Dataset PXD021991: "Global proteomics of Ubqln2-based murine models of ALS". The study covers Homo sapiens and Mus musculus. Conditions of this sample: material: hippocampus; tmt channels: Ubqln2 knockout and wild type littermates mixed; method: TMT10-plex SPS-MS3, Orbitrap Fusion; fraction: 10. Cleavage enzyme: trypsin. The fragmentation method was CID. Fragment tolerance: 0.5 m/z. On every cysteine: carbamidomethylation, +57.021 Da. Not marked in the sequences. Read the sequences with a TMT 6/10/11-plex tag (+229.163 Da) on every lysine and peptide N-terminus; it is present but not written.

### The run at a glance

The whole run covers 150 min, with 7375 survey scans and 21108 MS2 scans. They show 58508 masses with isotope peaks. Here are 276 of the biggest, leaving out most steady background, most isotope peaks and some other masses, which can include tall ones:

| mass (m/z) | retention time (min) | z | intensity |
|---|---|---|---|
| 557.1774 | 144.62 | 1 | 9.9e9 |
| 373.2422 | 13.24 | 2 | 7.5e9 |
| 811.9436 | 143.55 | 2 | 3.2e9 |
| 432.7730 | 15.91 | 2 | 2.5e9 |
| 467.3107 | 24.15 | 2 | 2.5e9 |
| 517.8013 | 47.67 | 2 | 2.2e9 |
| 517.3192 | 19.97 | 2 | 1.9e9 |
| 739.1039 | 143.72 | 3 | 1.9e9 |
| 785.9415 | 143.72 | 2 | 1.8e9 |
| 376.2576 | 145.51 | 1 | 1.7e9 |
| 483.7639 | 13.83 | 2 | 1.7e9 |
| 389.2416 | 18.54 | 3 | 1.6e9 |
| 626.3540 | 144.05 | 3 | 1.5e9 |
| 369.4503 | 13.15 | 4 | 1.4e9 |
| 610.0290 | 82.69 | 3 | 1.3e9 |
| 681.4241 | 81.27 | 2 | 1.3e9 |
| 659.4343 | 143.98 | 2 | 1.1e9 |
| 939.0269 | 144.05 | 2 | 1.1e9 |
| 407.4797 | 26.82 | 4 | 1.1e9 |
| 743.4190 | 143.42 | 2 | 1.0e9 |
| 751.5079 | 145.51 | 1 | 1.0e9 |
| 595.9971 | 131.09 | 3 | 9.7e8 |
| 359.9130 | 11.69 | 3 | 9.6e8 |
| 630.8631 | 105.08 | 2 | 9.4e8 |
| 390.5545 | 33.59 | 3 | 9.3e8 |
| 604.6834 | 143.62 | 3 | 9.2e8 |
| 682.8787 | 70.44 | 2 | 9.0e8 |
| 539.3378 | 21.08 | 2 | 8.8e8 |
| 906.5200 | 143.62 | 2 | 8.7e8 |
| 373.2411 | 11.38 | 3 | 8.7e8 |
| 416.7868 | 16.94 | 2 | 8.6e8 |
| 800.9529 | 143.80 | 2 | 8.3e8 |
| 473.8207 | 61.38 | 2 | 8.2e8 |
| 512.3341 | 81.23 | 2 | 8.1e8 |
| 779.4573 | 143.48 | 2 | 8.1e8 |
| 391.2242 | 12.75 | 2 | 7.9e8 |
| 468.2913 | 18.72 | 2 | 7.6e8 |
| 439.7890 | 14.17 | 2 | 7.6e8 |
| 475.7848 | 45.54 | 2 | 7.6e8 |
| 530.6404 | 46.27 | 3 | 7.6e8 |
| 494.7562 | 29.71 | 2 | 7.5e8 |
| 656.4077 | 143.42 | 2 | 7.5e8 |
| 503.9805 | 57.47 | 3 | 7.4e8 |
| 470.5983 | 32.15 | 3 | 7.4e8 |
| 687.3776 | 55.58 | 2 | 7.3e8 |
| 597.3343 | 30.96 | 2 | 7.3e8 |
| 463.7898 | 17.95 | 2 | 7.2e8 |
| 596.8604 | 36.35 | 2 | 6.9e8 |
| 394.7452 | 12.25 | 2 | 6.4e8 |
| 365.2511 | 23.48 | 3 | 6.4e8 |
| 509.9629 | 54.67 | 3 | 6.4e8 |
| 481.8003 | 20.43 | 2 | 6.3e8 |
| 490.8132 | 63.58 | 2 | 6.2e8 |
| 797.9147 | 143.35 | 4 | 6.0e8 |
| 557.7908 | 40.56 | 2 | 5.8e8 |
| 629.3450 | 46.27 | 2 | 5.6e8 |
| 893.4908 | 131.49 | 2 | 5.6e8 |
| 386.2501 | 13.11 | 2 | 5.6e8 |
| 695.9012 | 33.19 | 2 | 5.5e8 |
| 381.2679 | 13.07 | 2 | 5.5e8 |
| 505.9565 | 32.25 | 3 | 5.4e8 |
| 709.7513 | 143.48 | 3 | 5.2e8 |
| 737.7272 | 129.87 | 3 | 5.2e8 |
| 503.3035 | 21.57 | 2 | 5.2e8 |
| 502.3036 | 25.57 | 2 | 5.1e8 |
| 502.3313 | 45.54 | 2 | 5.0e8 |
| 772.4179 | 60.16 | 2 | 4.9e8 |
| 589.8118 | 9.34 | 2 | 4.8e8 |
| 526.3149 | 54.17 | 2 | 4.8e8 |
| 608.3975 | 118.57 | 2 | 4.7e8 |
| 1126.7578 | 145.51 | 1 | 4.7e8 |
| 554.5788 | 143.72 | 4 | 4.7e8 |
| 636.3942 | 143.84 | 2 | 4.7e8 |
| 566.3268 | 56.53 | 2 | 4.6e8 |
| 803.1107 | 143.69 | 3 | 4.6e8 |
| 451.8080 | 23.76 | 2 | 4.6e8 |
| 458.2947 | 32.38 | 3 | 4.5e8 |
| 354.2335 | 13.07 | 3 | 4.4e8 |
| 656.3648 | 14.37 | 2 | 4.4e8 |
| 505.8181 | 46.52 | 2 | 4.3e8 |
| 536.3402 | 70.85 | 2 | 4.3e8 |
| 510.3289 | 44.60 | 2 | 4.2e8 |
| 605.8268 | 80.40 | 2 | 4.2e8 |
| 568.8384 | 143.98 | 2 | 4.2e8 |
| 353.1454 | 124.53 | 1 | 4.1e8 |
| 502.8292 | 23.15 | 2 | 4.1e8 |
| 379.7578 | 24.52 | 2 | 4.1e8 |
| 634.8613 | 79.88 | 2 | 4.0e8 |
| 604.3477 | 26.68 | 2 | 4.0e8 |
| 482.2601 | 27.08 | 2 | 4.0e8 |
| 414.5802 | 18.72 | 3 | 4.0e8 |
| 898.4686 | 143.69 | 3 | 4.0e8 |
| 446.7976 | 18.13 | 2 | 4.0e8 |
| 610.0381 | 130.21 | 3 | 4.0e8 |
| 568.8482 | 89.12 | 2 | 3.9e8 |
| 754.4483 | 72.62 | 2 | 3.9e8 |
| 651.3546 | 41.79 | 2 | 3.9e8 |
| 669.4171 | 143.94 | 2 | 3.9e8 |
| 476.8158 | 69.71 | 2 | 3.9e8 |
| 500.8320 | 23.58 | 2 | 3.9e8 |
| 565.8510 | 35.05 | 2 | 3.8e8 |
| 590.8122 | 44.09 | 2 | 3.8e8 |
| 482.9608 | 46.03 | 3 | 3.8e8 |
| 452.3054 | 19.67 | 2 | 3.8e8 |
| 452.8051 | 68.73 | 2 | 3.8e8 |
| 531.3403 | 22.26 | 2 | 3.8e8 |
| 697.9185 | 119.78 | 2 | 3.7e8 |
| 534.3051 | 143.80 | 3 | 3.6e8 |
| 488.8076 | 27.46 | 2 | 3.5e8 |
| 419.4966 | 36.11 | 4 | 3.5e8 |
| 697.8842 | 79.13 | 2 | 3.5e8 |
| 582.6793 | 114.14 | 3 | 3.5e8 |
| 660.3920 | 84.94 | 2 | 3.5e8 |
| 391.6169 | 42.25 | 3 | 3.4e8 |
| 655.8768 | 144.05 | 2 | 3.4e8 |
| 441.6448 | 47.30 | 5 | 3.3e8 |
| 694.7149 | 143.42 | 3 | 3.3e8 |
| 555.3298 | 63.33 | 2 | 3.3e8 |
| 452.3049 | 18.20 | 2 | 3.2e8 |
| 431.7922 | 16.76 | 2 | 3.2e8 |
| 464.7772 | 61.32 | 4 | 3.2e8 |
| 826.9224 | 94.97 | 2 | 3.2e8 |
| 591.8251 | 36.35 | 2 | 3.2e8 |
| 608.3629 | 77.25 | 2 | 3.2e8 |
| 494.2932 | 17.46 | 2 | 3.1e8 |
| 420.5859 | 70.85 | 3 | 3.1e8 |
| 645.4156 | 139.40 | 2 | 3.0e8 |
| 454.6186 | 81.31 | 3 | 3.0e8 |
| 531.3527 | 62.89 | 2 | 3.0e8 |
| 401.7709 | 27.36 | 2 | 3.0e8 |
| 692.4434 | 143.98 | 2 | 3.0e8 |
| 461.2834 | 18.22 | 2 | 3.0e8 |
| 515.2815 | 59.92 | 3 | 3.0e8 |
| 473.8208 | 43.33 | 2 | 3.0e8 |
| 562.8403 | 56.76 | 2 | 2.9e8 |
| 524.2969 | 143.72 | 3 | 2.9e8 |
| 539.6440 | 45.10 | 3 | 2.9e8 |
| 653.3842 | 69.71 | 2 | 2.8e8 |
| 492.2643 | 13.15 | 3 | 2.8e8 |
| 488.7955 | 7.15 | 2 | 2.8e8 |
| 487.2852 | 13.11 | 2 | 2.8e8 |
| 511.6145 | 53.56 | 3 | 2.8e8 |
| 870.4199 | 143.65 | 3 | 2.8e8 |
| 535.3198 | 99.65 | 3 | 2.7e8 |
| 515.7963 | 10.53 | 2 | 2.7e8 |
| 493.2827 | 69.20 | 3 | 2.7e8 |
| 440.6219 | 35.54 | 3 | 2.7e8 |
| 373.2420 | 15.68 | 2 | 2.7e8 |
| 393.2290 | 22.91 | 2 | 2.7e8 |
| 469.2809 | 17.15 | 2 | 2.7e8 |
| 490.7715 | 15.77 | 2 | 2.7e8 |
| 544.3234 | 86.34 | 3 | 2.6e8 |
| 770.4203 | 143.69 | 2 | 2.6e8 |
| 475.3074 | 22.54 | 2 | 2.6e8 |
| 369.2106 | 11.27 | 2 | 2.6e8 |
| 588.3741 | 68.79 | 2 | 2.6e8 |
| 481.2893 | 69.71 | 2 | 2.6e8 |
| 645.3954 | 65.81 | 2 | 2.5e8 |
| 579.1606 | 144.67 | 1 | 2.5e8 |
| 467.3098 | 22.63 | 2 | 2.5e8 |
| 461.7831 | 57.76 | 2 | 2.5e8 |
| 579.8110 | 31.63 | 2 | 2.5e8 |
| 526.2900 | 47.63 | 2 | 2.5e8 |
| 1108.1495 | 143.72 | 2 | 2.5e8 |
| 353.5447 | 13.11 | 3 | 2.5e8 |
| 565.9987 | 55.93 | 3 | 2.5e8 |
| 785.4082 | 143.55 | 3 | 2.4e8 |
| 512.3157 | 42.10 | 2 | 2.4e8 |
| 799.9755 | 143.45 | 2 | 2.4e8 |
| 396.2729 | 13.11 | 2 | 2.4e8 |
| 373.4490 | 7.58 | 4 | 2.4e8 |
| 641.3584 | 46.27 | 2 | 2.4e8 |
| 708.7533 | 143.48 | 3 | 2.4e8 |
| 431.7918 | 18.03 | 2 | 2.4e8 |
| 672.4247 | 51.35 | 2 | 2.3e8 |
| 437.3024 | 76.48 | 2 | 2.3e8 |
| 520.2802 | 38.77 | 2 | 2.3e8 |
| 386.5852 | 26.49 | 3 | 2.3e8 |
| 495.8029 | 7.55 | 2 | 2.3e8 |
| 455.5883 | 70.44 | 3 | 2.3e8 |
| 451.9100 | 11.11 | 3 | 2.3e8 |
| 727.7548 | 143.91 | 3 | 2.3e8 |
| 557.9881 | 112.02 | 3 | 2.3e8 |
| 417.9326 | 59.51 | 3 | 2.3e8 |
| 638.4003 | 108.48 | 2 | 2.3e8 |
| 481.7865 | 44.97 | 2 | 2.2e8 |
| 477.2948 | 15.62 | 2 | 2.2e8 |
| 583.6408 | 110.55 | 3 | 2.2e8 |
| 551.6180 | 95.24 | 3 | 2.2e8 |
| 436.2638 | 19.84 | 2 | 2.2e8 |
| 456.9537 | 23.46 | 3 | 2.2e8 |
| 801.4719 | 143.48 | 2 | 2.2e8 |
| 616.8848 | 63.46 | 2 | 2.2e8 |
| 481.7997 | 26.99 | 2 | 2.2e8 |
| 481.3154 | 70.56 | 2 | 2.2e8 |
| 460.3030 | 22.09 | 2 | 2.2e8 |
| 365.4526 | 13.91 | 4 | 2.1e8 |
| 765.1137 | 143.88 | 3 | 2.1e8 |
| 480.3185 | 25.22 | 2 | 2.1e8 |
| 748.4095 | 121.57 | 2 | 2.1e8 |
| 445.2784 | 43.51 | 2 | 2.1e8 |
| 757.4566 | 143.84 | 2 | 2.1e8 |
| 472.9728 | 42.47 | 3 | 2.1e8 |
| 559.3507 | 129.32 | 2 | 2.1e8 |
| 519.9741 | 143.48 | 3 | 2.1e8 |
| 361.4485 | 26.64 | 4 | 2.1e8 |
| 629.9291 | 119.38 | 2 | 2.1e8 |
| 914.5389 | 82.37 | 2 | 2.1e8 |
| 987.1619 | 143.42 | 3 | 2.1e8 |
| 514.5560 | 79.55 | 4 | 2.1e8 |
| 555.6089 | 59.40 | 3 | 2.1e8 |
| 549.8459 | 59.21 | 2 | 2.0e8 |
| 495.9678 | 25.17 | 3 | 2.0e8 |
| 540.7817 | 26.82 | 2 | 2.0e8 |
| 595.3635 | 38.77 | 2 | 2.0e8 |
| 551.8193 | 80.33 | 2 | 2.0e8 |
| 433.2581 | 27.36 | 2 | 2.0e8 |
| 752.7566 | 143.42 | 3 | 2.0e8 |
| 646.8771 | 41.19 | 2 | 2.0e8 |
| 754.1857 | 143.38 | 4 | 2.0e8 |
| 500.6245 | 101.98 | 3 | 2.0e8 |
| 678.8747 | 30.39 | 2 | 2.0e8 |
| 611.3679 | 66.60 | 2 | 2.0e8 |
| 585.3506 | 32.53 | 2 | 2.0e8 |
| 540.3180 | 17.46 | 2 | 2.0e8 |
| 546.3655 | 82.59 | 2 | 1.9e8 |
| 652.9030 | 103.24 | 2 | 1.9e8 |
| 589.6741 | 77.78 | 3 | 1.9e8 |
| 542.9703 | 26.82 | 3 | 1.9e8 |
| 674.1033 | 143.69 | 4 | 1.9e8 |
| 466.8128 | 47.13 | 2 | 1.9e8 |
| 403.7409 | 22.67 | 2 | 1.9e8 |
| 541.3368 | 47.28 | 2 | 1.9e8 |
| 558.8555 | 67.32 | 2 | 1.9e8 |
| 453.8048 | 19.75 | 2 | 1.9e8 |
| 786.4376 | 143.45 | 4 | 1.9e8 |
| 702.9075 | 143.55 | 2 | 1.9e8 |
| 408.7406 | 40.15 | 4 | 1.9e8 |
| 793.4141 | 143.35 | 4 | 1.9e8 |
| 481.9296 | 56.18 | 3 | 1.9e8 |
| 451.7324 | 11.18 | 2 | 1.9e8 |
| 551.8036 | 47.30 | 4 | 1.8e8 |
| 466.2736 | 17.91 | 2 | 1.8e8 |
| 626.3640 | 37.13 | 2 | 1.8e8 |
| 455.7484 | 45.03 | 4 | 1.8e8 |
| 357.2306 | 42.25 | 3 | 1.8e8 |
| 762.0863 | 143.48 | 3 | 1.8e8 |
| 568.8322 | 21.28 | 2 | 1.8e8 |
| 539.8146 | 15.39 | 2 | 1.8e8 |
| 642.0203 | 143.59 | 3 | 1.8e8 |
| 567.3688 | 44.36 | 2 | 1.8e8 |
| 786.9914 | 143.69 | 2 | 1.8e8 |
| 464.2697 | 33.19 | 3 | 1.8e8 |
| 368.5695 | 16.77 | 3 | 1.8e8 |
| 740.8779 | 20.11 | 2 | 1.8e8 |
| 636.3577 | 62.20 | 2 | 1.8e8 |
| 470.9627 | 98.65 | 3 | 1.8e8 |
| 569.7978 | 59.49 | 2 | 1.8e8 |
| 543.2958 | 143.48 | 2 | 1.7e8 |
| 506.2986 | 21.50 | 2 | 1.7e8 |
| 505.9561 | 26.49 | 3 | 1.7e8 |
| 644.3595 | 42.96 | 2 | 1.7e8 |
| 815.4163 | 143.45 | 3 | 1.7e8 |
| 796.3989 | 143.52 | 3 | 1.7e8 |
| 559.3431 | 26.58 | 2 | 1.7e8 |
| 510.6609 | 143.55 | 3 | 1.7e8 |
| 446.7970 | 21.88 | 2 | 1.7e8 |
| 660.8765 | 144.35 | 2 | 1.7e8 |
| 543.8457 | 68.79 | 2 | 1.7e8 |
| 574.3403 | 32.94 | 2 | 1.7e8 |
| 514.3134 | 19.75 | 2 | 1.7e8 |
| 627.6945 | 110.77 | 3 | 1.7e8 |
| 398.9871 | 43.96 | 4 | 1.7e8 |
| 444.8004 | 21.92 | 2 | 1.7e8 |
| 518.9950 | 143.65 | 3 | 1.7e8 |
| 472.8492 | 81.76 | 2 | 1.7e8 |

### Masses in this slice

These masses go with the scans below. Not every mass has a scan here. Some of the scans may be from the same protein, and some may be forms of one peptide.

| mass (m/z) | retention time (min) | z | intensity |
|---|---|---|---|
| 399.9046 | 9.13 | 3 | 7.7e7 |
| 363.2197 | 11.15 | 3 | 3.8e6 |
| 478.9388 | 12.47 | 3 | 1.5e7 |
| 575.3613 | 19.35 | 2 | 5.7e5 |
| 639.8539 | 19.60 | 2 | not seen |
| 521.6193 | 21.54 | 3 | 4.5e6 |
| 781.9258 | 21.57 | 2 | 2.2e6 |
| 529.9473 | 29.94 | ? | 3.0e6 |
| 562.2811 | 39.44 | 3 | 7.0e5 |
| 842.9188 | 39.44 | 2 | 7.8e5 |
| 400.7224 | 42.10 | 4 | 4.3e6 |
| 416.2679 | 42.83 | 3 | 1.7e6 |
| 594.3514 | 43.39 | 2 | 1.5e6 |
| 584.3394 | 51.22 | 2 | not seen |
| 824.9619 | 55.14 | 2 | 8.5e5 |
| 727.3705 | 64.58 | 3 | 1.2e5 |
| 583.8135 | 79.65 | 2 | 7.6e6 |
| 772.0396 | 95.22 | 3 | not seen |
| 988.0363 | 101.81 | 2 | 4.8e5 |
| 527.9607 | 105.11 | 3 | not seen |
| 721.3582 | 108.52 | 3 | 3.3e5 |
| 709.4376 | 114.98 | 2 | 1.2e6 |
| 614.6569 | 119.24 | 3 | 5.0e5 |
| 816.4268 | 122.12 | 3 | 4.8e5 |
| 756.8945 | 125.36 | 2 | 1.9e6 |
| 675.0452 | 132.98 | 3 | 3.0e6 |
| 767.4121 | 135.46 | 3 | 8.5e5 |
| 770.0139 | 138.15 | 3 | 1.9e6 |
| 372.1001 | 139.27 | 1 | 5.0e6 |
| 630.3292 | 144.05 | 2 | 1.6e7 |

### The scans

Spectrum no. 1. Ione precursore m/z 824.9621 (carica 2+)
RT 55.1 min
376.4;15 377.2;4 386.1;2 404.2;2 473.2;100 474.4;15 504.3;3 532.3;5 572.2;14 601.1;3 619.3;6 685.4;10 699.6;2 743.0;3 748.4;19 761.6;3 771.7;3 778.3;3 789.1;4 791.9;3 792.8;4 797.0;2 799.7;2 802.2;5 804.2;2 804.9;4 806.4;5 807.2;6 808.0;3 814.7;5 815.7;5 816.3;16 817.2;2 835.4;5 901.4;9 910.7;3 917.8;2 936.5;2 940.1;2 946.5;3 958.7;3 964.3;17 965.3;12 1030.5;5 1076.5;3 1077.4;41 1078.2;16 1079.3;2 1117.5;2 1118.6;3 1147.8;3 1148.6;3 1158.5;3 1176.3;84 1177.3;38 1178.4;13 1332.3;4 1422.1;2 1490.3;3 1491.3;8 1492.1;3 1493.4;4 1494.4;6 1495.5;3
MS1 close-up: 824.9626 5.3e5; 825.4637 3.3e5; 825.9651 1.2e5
Putative IDs:
  SSQSESEIVPK, 99%
Source protein: HBS1-like protein (Hbs1l, Q69ZS7)
Annotated peaks: 376.4 -> y1, 377.2 -> y1 isotope, 386.1 -> b2-H2O, 404.2 -> b2, 473.2 -> y2, 504.3 -> a3, 532.3 -> b3, 572.2 -> y3, 601.1 -> b4-H2O, 619.3 -> b4, 685.4 -> y4, 748.4 -> b5, 835.4 -> b6, 901.4 -> y6, 936.5 -> a7, 964.3 -> b7, 965.3 -> b7 isotope, 1030.5 -> y7, 1077.4 -> b8, 1078.2 -> b8 isotope, 1117.5 -> y8, 1148.6 -> a9, 1158.5 -> b9-H2O, 1176.3 -> b9, 1177.3 -> b9 isotope

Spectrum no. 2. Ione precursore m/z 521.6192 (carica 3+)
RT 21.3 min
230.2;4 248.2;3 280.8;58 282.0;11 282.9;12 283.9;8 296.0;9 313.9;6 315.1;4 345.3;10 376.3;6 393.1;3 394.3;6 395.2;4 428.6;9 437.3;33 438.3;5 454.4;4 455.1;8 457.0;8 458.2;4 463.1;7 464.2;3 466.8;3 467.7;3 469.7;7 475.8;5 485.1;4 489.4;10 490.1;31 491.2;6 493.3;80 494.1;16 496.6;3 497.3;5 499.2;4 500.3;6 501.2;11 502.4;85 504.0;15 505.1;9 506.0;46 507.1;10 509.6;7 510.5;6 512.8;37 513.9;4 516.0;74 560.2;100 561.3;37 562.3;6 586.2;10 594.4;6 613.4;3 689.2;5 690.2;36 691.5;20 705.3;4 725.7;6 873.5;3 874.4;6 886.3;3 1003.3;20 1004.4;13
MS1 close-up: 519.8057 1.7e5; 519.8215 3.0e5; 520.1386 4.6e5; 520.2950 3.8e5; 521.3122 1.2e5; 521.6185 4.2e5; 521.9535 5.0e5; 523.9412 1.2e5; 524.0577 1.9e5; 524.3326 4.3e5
Putative IDs:
  SSASQPSEPSK, 99%
Source protein: DDHD domain containing 1 (Ddhd1, F8WIJ5)
Annotated peaks: 280.8 -> y3²⁺, 345.3 -> y4²⁺ or b5²⁺, 437.3 -> y6²⁺, 457.0 -> b3-H2O, 463.1 -> y2, 493.3 -> b8-H2O²⁺, 501.2 -> y7²⁺, 502.4 -> b8²⁺, 560.2 -> y3, 561.3 -> y3 isotope, 689.2 -> y4, 690.2 -> b5, 873.5 -> y6, 874.4 -> b7, 1003.3 -> b8, 1004.4 -> b8 isotope

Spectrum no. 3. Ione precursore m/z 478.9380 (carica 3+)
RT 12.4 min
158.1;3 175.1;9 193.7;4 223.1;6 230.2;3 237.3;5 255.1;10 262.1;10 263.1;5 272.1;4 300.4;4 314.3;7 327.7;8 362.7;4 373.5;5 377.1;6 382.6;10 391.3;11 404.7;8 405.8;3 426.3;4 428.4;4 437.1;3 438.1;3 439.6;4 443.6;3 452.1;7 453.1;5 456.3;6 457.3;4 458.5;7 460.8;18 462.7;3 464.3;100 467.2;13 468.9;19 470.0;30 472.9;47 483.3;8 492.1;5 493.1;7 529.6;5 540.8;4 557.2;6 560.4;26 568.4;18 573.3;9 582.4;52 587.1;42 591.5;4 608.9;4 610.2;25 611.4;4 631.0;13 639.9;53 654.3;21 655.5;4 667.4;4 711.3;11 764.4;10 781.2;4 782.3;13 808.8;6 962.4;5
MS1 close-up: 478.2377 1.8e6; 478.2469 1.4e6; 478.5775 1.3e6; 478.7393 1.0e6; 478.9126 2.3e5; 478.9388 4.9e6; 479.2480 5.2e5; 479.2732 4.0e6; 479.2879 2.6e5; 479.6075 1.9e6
Putative IDs:
  RSPGPGPSPTPR, 99%
Source protein: Calmodulin-regulated spectrin-associated protein 3 (Camsap3, Q80VC9)
Annotated peaks: 175.1 -> y1, 255.1 -> y2-NH3, 272.1 -> y2, 327.7 -> y6²⁺, 382.6 -> b6-NH3²⁺ or b6-H2O²⁺, 391.3 -> b6²⁺, 404.7 -> y8²⁺, 452.1 -> y4-H2O, 470.0 -> y4, 472.9 -> precursor-H2O³⁺, 483.3 -> b8²⁺, 557.2 -> y5, 573.3 -> b10-H2O²⁺, 582.4 -> b10²⁺, 610.2 -> b4-NH3, 611.4 -> b4-NH3 isotope, 631.0 -> b11²⁺, 654.3 -> y6, 711.3 -> y7, 764.4 -> b6-NH3, 781.2 -> b6, 962.4 -> y10

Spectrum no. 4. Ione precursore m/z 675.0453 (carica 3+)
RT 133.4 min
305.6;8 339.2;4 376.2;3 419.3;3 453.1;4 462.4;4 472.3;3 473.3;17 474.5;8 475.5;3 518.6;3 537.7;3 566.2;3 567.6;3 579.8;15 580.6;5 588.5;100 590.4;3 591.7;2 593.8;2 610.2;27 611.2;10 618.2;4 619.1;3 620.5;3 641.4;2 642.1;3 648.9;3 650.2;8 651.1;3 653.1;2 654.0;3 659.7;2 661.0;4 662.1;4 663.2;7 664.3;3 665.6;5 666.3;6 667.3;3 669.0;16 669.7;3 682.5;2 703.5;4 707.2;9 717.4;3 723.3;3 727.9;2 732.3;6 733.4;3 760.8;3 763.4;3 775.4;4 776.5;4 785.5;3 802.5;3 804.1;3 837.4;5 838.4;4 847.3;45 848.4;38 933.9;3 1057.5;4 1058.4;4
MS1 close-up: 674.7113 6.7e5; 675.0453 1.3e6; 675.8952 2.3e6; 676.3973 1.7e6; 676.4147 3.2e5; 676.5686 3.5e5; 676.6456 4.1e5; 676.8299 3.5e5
Putative IDs: no confident match

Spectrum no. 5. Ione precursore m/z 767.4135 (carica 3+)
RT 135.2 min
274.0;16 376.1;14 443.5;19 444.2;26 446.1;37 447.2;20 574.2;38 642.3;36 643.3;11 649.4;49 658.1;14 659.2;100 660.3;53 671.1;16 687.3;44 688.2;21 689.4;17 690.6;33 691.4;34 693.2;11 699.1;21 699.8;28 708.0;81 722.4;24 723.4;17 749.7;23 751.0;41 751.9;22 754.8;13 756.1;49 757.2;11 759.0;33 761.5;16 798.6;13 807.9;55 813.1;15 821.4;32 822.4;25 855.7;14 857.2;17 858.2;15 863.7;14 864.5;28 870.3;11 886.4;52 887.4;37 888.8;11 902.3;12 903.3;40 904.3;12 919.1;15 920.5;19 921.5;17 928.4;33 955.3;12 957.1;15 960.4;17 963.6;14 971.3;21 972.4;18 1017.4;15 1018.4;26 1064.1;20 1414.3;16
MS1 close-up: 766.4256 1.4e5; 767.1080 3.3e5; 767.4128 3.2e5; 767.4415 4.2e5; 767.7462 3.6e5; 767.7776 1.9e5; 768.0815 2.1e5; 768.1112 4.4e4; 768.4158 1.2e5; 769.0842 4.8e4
Putative IDs:
  TQSLPFGGPSQNGLLQGDVR, 99%
Source protein: Adhesion G protein-coupled receptor A1 (Adgra1, Q8C4G9)
Annotated peaks: 274.0 -> y2, 446.1 -> y4, 574.2 -> y5, 642.3 -> y12²⁺, 659.2 -> b4, 660.3 -> b4 isotope, 671.1 -> y13²⁺, 687.3 -> y6, 688.2 -> y6 isotope, 699.1 -> y14²⁺, 722.4 -> b12²⁺, 751.0 -> b13²⁺, 761.5 -> precursor-H2O³⁺, 807.9 -> b14²⁺, 821.4 -> y16²⁺, 863.7 -> b15²⁺, 903.3 -> b6, 904.3 -> b6 isotope, 928.4 -> b16²⁺, 960.4 -> b7, 971.3 -> y9, 1017.4 -> b8

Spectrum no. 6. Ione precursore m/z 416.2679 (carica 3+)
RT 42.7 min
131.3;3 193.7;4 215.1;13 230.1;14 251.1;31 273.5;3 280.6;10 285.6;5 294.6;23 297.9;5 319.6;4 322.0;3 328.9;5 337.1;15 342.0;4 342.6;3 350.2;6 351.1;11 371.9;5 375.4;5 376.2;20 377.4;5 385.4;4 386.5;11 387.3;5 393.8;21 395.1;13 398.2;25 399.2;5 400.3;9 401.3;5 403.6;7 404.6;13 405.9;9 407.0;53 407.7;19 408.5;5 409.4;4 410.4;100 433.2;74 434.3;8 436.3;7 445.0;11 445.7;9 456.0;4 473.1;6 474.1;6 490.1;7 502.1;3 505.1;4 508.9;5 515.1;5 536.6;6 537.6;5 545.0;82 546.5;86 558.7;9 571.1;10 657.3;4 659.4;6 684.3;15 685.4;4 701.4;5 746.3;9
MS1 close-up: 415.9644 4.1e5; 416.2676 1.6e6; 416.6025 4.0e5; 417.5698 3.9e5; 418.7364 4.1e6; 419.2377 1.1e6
Putative IDs:
  RDSIIGK, 99%
Source protein: Ras GTPase-activating protein 3 (Rasa3, Q60790)
Annotated peaks: 251.1 -> b2²⁺, 294.6 -> b3²⁺, 351.1 -> b4²⁺, 376.2 -> y1, 407.7 -> b5²⁺, 410.4 -> precursor-H2O³⁺, 433.2 -> y2, 434.3 -> y2 isotope, 436.3 -> b6²⁺, 546.5 -> y3, 659.4 -> y4, 701.4 -> b4, 746.3 -> y5

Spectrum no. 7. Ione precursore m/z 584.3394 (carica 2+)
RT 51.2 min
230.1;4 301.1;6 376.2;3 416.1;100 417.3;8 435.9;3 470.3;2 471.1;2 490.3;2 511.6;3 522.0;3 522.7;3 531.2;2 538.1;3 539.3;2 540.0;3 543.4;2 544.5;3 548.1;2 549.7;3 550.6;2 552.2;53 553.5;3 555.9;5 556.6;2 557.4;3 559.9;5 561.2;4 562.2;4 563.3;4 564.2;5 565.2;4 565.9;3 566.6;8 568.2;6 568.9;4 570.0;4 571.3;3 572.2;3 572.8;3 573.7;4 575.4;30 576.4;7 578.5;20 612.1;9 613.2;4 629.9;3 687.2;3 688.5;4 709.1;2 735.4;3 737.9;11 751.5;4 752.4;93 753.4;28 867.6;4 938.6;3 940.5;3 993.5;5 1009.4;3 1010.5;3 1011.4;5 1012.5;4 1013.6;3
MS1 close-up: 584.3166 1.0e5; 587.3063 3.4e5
Putative IDs:
  ADPVPNGLR, 90%
Source protein: Sodium-dependent phosphate transporter 1 (Slc20a1, Q61609)
Annotated peaks: 301.1 -> b1, 416.1 -> b2, 417.3 -> b2 isotope, 575.4 -> precursor-H2O²⁺, 612.1 -> b4, 613.2 -> b4 isotope, 752.4 -> y7, 753.4 -> y7 isotope, 993.5 -> b8

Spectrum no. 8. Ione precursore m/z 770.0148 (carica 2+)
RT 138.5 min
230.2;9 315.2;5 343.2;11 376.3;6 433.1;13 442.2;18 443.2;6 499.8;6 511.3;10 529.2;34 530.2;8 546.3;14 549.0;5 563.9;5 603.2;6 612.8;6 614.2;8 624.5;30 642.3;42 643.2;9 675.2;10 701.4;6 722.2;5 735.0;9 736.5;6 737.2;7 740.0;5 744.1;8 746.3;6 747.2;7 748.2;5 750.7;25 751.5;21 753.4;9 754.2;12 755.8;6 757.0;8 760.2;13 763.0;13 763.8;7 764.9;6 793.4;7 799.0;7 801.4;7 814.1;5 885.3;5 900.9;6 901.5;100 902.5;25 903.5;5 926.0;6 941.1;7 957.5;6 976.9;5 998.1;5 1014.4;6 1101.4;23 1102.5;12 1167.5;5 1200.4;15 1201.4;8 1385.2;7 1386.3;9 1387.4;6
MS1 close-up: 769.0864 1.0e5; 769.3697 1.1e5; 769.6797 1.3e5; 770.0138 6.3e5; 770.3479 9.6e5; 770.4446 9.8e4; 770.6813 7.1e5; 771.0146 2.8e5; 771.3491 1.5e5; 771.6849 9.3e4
Putative IDs: not identified

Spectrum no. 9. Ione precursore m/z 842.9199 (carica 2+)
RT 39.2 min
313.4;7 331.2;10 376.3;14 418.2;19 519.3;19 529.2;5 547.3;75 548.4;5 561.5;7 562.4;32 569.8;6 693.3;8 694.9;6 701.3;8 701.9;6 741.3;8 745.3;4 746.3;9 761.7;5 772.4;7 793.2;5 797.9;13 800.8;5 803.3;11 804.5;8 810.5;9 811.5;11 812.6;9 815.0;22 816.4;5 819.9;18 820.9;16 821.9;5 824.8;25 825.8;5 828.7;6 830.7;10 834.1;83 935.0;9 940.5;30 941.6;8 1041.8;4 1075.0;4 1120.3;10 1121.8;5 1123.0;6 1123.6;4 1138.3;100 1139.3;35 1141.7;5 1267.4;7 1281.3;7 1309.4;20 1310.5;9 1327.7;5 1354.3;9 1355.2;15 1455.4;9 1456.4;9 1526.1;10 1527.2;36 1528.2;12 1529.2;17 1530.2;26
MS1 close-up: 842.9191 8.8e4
Putative IDs:
  TSEPTSCMGEK, 99%
Source protein: NAC-alpha domain-containing protein 1 (Nacad, Q5SWP3)
Annotated peaks: 331.2 -> b1, 376.3 -> y1, 418.2 -> b2, 519.3 -> a3, 529.2 -> b3-H2O, 547.3 -> b3, 548.4 -> b3 isotope, 562.4 -> y3, 569.8 -> y8²⁺, 693.3 -> y4, 745.3 -> b5, 834.1 -> precursor-H2O²⁺, 940.5 -> y6, 941.6 -> y6 isotope, 1123.6 -> b8, 1138.3 -> y8, 1139.3 -> y8 isotope, 1309.4 -> b10, 1310.5 -> b10 isotope

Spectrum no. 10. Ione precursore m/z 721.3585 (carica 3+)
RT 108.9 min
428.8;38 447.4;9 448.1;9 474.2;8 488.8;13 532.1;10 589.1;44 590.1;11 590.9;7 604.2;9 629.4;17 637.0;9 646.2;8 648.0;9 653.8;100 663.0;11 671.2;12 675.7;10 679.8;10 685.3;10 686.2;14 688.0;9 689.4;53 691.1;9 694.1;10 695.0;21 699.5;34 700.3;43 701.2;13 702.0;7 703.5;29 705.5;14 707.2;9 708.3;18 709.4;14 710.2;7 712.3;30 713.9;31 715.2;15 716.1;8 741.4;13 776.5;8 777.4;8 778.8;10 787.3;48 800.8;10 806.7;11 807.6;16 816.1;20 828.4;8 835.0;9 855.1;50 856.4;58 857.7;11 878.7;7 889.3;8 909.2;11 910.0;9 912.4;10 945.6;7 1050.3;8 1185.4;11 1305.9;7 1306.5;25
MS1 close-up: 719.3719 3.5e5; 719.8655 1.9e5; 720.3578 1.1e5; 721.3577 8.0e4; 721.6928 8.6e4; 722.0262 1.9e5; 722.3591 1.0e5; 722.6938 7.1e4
Putative IDs:
  MPGNPYSSNEPGIGPLM(+15.99)R, 90%
Source protein: E3 ubiquitin-protein ligase UBR4 (Ubr4, A2AN08)
Annotated peaks: 428.8 -> y8²⁺, 532.1 -> y4, 589.1 -> y5 or b9²⁺, 629.4 -> b4, 653.8 -> b10²⁺, 685.3 -> y6-NH3, 708.3 -> b5-H2O, 741.4 -> y7-H2O, 787.3 -> b13²⁺, 816.1 -> b14²⁺, 856.4 -> y8, 889.3 -> b6, 1306.5 -> b10

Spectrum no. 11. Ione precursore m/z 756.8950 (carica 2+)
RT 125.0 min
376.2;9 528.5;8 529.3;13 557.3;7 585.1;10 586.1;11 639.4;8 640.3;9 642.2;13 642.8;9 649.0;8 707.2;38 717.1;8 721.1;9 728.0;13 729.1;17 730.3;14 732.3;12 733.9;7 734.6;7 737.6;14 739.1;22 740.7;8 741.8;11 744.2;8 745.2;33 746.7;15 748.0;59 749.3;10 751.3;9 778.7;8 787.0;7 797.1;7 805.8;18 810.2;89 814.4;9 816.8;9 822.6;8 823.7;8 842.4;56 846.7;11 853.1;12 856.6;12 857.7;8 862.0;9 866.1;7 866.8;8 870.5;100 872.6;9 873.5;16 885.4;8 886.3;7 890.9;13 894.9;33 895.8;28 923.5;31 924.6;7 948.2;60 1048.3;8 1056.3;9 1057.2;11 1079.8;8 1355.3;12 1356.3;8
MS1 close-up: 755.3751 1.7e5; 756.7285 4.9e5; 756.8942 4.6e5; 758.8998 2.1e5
Putative IDs: unknown

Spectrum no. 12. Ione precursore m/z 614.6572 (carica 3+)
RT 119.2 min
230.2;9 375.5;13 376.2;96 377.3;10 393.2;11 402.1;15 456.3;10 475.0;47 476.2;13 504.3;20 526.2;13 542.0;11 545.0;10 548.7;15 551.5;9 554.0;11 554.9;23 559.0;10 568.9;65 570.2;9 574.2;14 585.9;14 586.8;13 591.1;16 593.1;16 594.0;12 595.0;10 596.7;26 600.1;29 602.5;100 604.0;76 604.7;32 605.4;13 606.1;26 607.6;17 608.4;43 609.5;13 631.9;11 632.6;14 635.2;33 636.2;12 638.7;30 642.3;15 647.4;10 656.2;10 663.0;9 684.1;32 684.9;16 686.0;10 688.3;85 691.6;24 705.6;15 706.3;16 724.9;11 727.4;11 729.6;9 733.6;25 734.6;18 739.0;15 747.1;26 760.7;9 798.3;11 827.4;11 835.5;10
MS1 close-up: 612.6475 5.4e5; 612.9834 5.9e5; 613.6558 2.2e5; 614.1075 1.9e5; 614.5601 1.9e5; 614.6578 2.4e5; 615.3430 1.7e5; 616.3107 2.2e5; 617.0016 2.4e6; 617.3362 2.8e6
Putative IDs:
  LMASDM(+15.99)LEACVK, 50%
  LMASDM(+15.99)IEACVK, 50%
Source protein: Calcium-dependent secretion activator 2 (Cadps2, Q8BYR5)
Annotated peaks, taking the likeliest candidate: 376.2 -> y1, 377.3 -> y1 isotope, 475.0 -> y2 or y6²⁺, 504.3 -> b7²⁺, 568.9 -> b8²⁺, 604.0 -> b9²⁺, 608.4 -> precursor-H2O³⁺, 635.2 -> y3, 636.2 -> y3 isotope, 684.1 -> b10²⁺, 688.3 -> y4-H2O, 706.3 -> y4, 747.1 -> b5

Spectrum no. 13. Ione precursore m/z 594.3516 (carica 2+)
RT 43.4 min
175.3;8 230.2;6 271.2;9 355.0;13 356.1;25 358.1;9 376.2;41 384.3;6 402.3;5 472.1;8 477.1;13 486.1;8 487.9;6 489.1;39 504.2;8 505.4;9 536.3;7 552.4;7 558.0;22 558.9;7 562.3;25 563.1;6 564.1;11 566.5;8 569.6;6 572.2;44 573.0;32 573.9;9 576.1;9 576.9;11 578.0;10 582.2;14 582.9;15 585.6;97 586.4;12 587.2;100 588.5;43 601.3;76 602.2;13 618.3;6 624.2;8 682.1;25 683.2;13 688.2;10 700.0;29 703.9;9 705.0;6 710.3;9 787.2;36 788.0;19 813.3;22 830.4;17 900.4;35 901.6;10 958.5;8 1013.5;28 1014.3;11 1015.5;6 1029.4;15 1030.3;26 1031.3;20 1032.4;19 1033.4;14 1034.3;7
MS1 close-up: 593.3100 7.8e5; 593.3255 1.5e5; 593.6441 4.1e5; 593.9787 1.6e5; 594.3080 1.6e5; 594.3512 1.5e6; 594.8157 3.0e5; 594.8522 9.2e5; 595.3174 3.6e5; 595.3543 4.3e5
Putative IDs:
  QNDTVILR, 99%
Source protein: E3 ubiquitin-protein ligase TRIM37 (Trim37, Q6PCX9)
Annotated peaks: 358.1 -> b1, 384.3 -> y3-NH3, 472.1 -> b2, 585.6 -> precursor-H2O²⁺, 587.2 -> b3, 601.3 -> y5, 602.2 -> y5 isotope, 688.2 -> b4, 813.3 -> y7-NH3, 830.4 -> y7, 900.4 -> b6, 1013.5 -> b7, 1014.3 -> b7 isotope

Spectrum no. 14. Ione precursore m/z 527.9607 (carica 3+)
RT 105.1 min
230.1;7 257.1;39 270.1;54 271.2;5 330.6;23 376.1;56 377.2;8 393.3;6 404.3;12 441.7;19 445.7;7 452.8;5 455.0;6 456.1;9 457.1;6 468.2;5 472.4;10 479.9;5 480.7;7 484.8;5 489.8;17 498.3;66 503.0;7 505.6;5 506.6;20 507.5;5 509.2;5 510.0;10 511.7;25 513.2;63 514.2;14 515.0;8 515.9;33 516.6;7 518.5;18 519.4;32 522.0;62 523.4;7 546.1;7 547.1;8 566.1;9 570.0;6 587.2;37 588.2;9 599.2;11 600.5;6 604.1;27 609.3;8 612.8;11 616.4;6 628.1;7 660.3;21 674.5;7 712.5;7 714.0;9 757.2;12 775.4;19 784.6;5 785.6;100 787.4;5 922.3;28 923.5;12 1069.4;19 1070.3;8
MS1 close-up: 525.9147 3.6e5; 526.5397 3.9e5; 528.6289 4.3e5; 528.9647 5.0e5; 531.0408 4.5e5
Putative IDs:
  LEN(+0.98)STFFHK, 99%
Source protein: Voltage-dependent P/Q-type calcium channel subunit alpha-1A (Cacna1a, P97445)
Annotated peaks: 257.1 -> y2²⁺, 270.1 -> y4³⁺, 330.6 -> y3²⁺, 376.1 -> y1, 377.2 -> y1 isotope, 404.3 -> y4²⁺, 445.7 -> y5-H2O²⁺, 498.3 -> y6²⁺, 513.2 -> y2, 514.2 -> y2 isotope, 522.0 -> precursor-H2O³⁺, 547.1 -> y7-NH3²⁺ or y7-H2O²⁺, 587.2 -> b3, 588.2 -> b3 isotope, 604.1 -> b8²⁺, 660.3 -> y3, 775.4 -> b5, 922.3 -> b6, 923.5 -> b6 isotope, 1069.4 -> b7, 1070.3 -> b7 isotope

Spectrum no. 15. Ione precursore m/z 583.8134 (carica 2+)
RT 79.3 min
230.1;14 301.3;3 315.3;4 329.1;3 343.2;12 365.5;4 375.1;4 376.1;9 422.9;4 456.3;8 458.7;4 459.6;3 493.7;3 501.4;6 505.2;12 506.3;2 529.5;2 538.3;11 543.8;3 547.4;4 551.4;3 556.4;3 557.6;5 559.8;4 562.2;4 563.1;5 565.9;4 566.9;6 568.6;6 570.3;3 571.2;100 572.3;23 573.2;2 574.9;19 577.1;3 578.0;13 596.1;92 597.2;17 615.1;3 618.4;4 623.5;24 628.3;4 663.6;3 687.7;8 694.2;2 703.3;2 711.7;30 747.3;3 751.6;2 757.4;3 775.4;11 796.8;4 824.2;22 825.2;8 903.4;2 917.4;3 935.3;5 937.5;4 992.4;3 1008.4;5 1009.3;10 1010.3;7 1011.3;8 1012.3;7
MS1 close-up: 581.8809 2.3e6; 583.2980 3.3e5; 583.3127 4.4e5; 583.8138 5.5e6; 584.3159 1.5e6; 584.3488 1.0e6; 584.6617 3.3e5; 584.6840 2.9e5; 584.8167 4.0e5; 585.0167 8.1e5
Putative IDs:
  IIDGFCGR, 99%
Source protein: COMM domain-containing protein 8 (Commd8, Q9CZG3)
Annotated peaks: 343.2 -> b1, 375.1 -> y3-NH3, 456.3 -> b2, 571.2 -> b3, 572.3 -> b3 isotope, 574.9 -> precursor-H2O²⁺, 596.1 -> y5, 597.2 -> y5 isotope, 628.3 -> b4, 694.2 -> y6-NH3, 757.4 -> b5-H2O, 775.4 -> b5, 824.2 -> y7, 825.2 -> y7 isotope, 917.4 -> b6-H2O, 992.4 -> b7

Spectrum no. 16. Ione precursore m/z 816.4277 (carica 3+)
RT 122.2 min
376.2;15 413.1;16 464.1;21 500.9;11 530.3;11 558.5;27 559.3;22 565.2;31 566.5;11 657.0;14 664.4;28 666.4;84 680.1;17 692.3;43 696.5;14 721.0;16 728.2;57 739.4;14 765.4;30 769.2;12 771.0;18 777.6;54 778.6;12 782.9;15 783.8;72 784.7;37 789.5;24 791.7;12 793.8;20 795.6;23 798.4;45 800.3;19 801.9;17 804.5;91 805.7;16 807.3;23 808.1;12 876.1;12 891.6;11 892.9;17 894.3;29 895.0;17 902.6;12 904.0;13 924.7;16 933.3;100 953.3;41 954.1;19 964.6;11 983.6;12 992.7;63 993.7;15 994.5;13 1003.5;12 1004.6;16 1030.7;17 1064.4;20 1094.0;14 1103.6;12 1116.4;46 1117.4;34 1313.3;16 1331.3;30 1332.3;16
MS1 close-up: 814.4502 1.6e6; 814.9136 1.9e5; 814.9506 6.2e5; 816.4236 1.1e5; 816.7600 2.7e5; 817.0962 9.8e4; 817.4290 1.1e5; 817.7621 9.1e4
Putative IDs:
  AQAPVEQYPGIAVETVTDSSR, 99%
Source protein: Adaptin ear-binding coat-associated protein 1 (Necap1, Q9CR95)
Annotated peaks: 464.1 -> y4, 565.2 -> y5, 666.4 -> y13²⁺, 692.3 -> b11²⁺, 728.2 -> b12²⁺, 765.4 -> y7, 777.6 -> b13²⁺, 807.3 -> b6-H2O, 808.1 -> b6-H2O isotope, 894.3 -> y8, 953.3 -> b7, 983.6 -> b17-H2O²⁺, 992.7 -> b17²⁺, 1064.4 -> y10, 1116.4 -> b8, 1117.4 -> b8 isotope

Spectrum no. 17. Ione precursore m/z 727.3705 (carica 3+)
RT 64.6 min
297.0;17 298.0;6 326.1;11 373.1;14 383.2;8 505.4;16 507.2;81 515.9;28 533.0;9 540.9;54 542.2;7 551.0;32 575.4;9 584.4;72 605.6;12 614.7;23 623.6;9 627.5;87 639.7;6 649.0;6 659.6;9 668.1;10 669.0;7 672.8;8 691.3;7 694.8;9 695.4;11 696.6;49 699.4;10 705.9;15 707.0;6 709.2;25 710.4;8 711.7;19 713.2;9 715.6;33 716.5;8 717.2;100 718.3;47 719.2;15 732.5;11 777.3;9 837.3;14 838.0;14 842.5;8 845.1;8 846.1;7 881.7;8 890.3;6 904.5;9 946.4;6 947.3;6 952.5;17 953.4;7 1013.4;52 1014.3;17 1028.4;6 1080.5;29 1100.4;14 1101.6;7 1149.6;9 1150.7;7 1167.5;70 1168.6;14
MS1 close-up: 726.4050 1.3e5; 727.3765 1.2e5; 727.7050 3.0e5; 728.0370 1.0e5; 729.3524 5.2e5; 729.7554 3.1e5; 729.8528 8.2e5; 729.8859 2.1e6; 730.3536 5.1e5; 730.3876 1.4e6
Putative IDs:
  ASPAAPLDGASPAQPSCPTR, 90%
Source protein: a variant or close relative of Calmodulin-regulated spectrin-associated protein 3 (Camsap3, Q80VC9)
Annotated peaks: 373.1 -> y3, 505.4 -> b9²⁺, 507.2 -> y9²⁺, 540.9 -> b10²⁺, 551.0 -> y10²⁺, 575.4 -> b11-H2O²⁺, 584.4 -> b11²⁺, 614.7 -> y12²⁺, 672.8 -> y13²⁺, 717.2 -> y6, 718.3 -> y6 isotope, 732.5 -> b14²⁺, 777.3 -> y15²⁺, 837.3 -> b7, 904.5 -> b17²⁺, 952.5 -> b8, 953.4 -> b8 isotope, 1013.4 -> y9, 1014.3 -> y9 isotope, 1080.5 -> b10, 1100.4 -> y10, 1101.6 -> y10 isotope, 1167.5 -> b11, 1168.6 -> b11 isotope

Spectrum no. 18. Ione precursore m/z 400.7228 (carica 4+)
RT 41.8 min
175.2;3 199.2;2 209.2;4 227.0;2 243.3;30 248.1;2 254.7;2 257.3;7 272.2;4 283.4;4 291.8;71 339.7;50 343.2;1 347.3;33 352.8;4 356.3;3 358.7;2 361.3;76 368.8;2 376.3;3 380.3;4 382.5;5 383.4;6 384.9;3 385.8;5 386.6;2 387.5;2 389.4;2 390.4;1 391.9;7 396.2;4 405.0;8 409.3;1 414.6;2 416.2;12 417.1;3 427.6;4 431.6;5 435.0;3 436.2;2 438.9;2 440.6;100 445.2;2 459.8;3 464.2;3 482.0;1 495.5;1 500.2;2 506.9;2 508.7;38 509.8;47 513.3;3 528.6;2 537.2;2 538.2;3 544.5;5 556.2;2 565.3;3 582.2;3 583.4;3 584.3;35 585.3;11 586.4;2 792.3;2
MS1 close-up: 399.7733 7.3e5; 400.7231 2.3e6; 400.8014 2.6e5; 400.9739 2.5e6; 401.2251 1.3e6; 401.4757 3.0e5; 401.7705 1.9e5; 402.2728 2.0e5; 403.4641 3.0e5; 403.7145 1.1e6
Putative IDs:
  WPAHAPEGPRPR, 99%
Source protein: Voltage-dependent P/Q-type calcium channel subunit alpha-1A (Cacna1a, P97445)
Annotated peaks: 175.2 -> y1, 272.2 -> y2, 291.8 -> y5²⁺, 339.7 -> y9³⁺, 347.3 -> y6-H2O²⁺, 356.3 -> y6²⁺, 361.3 -> b4²⁺, 416.2 -> b1, 417.1 -> b1 isotope, 440.6 -> y8²⁺, 508.7 -> y9²⁺, 509.8 -> b7²⁺, 513.3 -> b2, 538.2 -> b8²⁺, 544.5 -> y10²⁺, 582.2 -> y5, 584.3 -> b3, 585.3 -> b3 isotope, 792.3 -> b5

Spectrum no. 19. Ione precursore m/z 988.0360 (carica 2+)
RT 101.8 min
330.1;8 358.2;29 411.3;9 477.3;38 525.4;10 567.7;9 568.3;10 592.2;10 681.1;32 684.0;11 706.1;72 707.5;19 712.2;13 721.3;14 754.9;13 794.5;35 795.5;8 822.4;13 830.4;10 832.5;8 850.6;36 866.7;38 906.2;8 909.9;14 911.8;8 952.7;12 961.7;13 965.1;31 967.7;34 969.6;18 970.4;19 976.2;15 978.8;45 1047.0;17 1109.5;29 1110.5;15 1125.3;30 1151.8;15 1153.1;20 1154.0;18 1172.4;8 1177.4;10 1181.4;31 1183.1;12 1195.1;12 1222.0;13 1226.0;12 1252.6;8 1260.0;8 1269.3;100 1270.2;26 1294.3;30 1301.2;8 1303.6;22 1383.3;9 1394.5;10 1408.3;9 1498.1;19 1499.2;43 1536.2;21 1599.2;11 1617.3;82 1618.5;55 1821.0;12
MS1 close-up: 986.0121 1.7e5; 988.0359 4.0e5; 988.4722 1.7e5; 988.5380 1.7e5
Putative IDs:
  QPLLLSEDEEDTK, 99%
Source protein: Eukaryotic translation initiation factor 3 subunit C (Eif3c, Q8R1B4) (or a close relative)
Annotated peaks: 330.1 -> a1, 358.2 -> b1, 477.3 -> y2, 568.3 -> b3, 592.2 -> y3, 681.1 -> b4, 721.3 -> y4, 794.5 -> b5, 795.5 -> b5 isotope, 832.5 -> y5-H2O, 850.6 -> y5, 965.1 -> y6, 978.8 -> precursor-H2O²⁺, 1125.3 -> b8, 1181.4 -> y8, 1294.3 -> y9

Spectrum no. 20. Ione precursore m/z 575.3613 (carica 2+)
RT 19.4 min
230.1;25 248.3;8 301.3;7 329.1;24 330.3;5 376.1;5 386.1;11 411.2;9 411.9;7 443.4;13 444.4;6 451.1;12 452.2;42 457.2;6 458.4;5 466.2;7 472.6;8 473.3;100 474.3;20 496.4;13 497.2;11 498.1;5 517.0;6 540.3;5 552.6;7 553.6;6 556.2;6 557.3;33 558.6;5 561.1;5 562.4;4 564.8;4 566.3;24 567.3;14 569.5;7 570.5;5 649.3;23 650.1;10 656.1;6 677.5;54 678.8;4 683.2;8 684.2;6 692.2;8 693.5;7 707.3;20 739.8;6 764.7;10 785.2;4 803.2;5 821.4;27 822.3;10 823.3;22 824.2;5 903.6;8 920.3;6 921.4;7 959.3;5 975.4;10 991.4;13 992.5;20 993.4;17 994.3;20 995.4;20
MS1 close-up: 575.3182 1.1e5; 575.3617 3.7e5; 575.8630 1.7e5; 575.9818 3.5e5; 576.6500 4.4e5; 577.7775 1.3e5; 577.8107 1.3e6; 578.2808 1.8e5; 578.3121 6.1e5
Putative IDs:
  VGGPHPK, 95%
Source protein: Nectin-1 (Nectin1, Q9JKF6)
Annotated peaks: 301.3 -> a1, 329.1 -> b1, 376.1 -> y1, 386.1 -> b2, 411.2 -> y6²⁺, 443.4 -> b3, 473.3 -> y2, 474.3 -> y2 isotope, 540.3 -> b4, 566.3 -> precursor-H2O²⁺, 649.3 -> a5, 677.5 -> b5, 707.3 -> y4, 821.4 -> y6, 822.3 -> y6 isotope

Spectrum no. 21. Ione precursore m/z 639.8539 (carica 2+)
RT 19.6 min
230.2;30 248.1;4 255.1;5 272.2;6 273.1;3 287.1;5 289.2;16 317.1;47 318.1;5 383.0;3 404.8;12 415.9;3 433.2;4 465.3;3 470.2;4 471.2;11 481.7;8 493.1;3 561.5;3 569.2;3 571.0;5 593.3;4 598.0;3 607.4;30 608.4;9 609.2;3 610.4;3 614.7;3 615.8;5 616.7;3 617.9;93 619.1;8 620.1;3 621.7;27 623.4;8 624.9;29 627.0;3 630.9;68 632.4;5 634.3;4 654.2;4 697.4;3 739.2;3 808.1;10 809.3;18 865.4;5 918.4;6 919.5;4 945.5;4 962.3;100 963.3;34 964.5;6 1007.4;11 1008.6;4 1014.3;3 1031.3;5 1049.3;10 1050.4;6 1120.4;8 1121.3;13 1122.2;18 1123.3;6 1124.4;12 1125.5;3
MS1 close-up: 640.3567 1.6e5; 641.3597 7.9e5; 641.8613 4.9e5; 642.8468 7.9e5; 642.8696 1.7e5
Relative to scan 3, the neutral mass is about 156.10 Da lighter. Shared peaks include scan 3's y4, y6, y8²⁺ and y10.
Putative IDs:
  SPGPGPSPTPR, 98%
Source protein: Calmodulin-regulated spectrin-associated protein 3 (Camsap3, Q80VC9)
Annotated peaks: 255.1 -> y2-NH3, 317.1 -> b1, 404.8 -> y8²⁺, 433.2 -> y9²⁺, 470.2 -> y4, 471.2 -> b3, 481.7 -> y10²⁺, 630.9 -> precursor-H2O²⁺, 654.2 -> y6, 809.3 -> b7, 865.4 -> y9, 962.3 -> y10, 963.3 -> y10 isotope, 1007.4 -> b9

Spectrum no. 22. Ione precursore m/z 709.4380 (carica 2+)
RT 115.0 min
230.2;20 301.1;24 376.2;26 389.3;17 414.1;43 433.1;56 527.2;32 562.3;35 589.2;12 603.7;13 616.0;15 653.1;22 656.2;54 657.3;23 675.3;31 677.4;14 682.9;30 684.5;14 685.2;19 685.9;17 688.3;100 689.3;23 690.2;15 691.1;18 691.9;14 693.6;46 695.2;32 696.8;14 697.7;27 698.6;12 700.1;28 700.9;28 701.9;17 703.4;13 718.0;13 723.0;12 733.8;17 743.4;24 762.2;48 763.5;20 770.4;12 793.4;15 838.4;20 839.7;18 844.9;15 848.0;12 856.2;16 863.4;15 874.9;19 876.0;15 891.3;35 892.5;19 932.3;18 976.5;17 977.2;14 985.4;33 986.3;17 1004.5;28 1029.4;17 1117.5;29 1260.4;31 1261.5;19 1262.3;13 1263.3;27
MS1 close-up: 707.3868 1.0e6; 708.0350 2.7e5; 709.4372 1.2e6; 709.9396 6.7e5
Putative IDs:
  ALIESIEGK, 99%
Source protein: NADH dehydrogenase [ubiquinone] flavoprotein 1, mitochondrial (Ndufv1, Q91YT0)
Annotated peaks: 301.1 -> b1, 376.2 -> y1, 414.1 -> b2, 433.1 -> y2, 527.2 -> b3, 562.3 -> y3, 656.2 -> b4, 657.3 -> b4 isotope, 675.3 -> y4, 743.4 -> b5, 762.2 -> y5, 838.4 -> b6-H2O, 856.2 -> b6, 891.3 -> y6, 892.5 -> y6 isotope, 985.4 -> b7, 986.3 -> b7 isotope, 1004.5 -> y7, 1117.5 -> y8

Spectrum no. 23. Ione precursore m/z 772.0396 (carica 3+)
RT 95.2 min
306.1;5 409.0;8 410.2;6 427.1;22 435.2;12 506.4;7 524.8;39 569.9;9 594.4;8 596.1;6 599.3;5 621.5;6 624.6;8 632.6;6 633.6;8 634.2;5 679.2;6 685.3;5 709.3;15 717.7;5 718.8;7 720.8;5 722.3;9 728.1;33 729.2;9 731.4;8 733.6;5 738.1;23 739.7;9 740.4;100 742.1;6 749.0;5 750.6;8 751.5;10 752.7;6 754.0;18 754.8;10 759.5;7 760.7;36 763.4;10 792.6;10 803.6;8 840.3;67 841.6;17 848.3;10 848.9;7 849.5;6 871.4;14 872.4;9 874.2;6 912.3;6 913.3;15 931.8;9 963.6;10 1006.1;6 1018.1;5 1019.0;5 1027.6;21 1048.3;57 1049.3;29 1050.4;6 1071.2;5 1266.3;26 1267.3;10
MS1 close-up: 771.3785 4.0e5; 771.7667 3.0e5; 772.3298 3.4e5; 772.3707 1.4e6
Putative IDs:
  GPPIDMPNSQPN(+0.98)SQSVEMR, 70%
  GPPIDMPNSQPNSQ(+0.98)SVEMR, 25%
Source protein: Voltage-dependent P/Q-type calcium channel subunit alpha-1A (Cacna1a, P97445)
Annotated peaks, taking the likeliest candidate: 306.1 -> y2, 435.2 -> y3, 524.8 -> y9²⁺, 569.9 -> b9²⁺, 594.4 -> b4, 709.3 -> b5, 738.1 -> y13²⁺, 739.7 -> b12²⁺, 803.6 -> y14²⁺, 840.3 -> b6, 931.8 -> b16-H2O²⁺ or b16-NH3²⁺, 1048.3 -> y9, 1049.3 -> y9 isotope

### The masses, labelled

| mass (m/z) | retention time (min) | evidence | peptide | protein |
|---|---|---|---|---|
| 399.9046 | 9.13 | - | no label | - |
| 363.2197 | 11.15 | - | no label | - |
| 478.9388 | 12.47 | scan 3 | RSPGPGPSPTPR | Camsap3 |
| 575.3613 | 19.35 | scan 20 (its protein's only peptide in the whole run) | VGGPHPK | Nectin1 (rests on one peptide) |
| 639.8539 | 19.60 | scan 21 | SPGPGPSPTPR | Camsap3 |
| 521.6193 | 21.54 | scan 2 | SSASQPSEPSK | Ddhd1 |
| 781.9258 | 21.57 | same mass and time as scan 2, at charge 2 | SSASQPSEPSK | Ddhd1 |
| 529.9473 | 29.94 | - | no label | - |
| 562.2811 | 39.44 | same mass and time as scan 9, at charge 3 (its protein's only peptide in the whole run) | TSEPTSCMGEK | Nacad (rests on one peptide) |
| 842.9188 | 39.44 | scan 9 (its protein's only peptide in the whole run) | TSEPTSCMGEK | Nacad (rests on one peptide) |
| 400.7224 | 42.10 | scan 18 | WPAHAPEGPRPR | Cacna1a |
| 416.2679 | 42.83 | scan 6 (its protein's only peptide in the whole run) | RDSIIGK | Rasa3 (rests on one peptide) |
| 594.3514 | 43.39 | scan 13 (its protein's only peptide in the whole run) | QNDTVILR | Trim37 (rests on one peptide) |
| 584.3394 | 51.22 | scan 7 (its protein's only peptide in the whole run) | ADPVPNGLR | Slc20a1 (rests on one peptide) |
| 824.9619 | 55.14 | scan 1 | SSQSESEIVPK | Hbs1l |
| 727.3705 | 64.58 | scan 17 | ASPAAPLDGASPAQPSCPTR | a variant or close relative of Camsap3 |
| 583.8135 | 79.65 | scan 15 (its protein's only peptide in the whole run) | IIDGFCGR | Commd8 (rests on one peptide) |
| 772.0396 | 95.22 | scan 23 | GPPIDMPNSQPN(+0.98)SQSVEMR (site uncertain) | Cacna1a |
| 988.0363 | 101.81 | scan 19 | QPLLLSEDEEDTK | Eif3c (or a close relative) |
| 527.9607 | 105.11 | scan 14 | LEN(+0.98)STFFHK | Cacna1a |
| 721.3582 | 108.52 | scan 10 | MPGNPYSSNEPGIGPLM(+15.99)R | Ubr4 |
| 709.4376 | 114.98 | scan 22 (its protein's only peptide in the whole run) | ALIESIEGK | Ndufv1 (rests on one peptide) |
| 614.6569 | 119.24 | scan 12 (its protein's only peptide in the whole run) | LMASDM(+15.99)LEACVK (I or L uncertain) | Cadps2 (rests on one peptide) |
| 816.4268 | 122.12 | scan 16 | AQAPVEQYPGIAVETVTDSSR | Necap1 |
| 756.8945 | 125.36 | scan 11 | no label | - |
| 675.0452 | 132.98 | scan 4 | no label | - |
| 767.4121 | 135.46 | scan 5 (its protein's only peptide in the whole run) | TQSLPFGGPSQNGLLQGDVR | Adgra1 (rests on one peptide) |
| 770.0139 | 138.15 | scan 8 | no label | - |
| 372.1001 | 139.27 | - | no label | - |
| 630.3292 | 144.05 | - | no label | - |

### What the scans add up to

- Scans 3, 17 and 21: 3 peptides of Calmodulin-regulated spectrin-associated protein 3 (Camsap3, Q80VC9) or of its close relatives.
- Scans 14, 18 and 23: 3 peptides of Voltage-dependent P/Q-type calcium channel subunit alpha-1A (Cacna1a, P97445). These scans cover residues 465-473, 2002-2020 and 2283-2294 of its 2368 residues.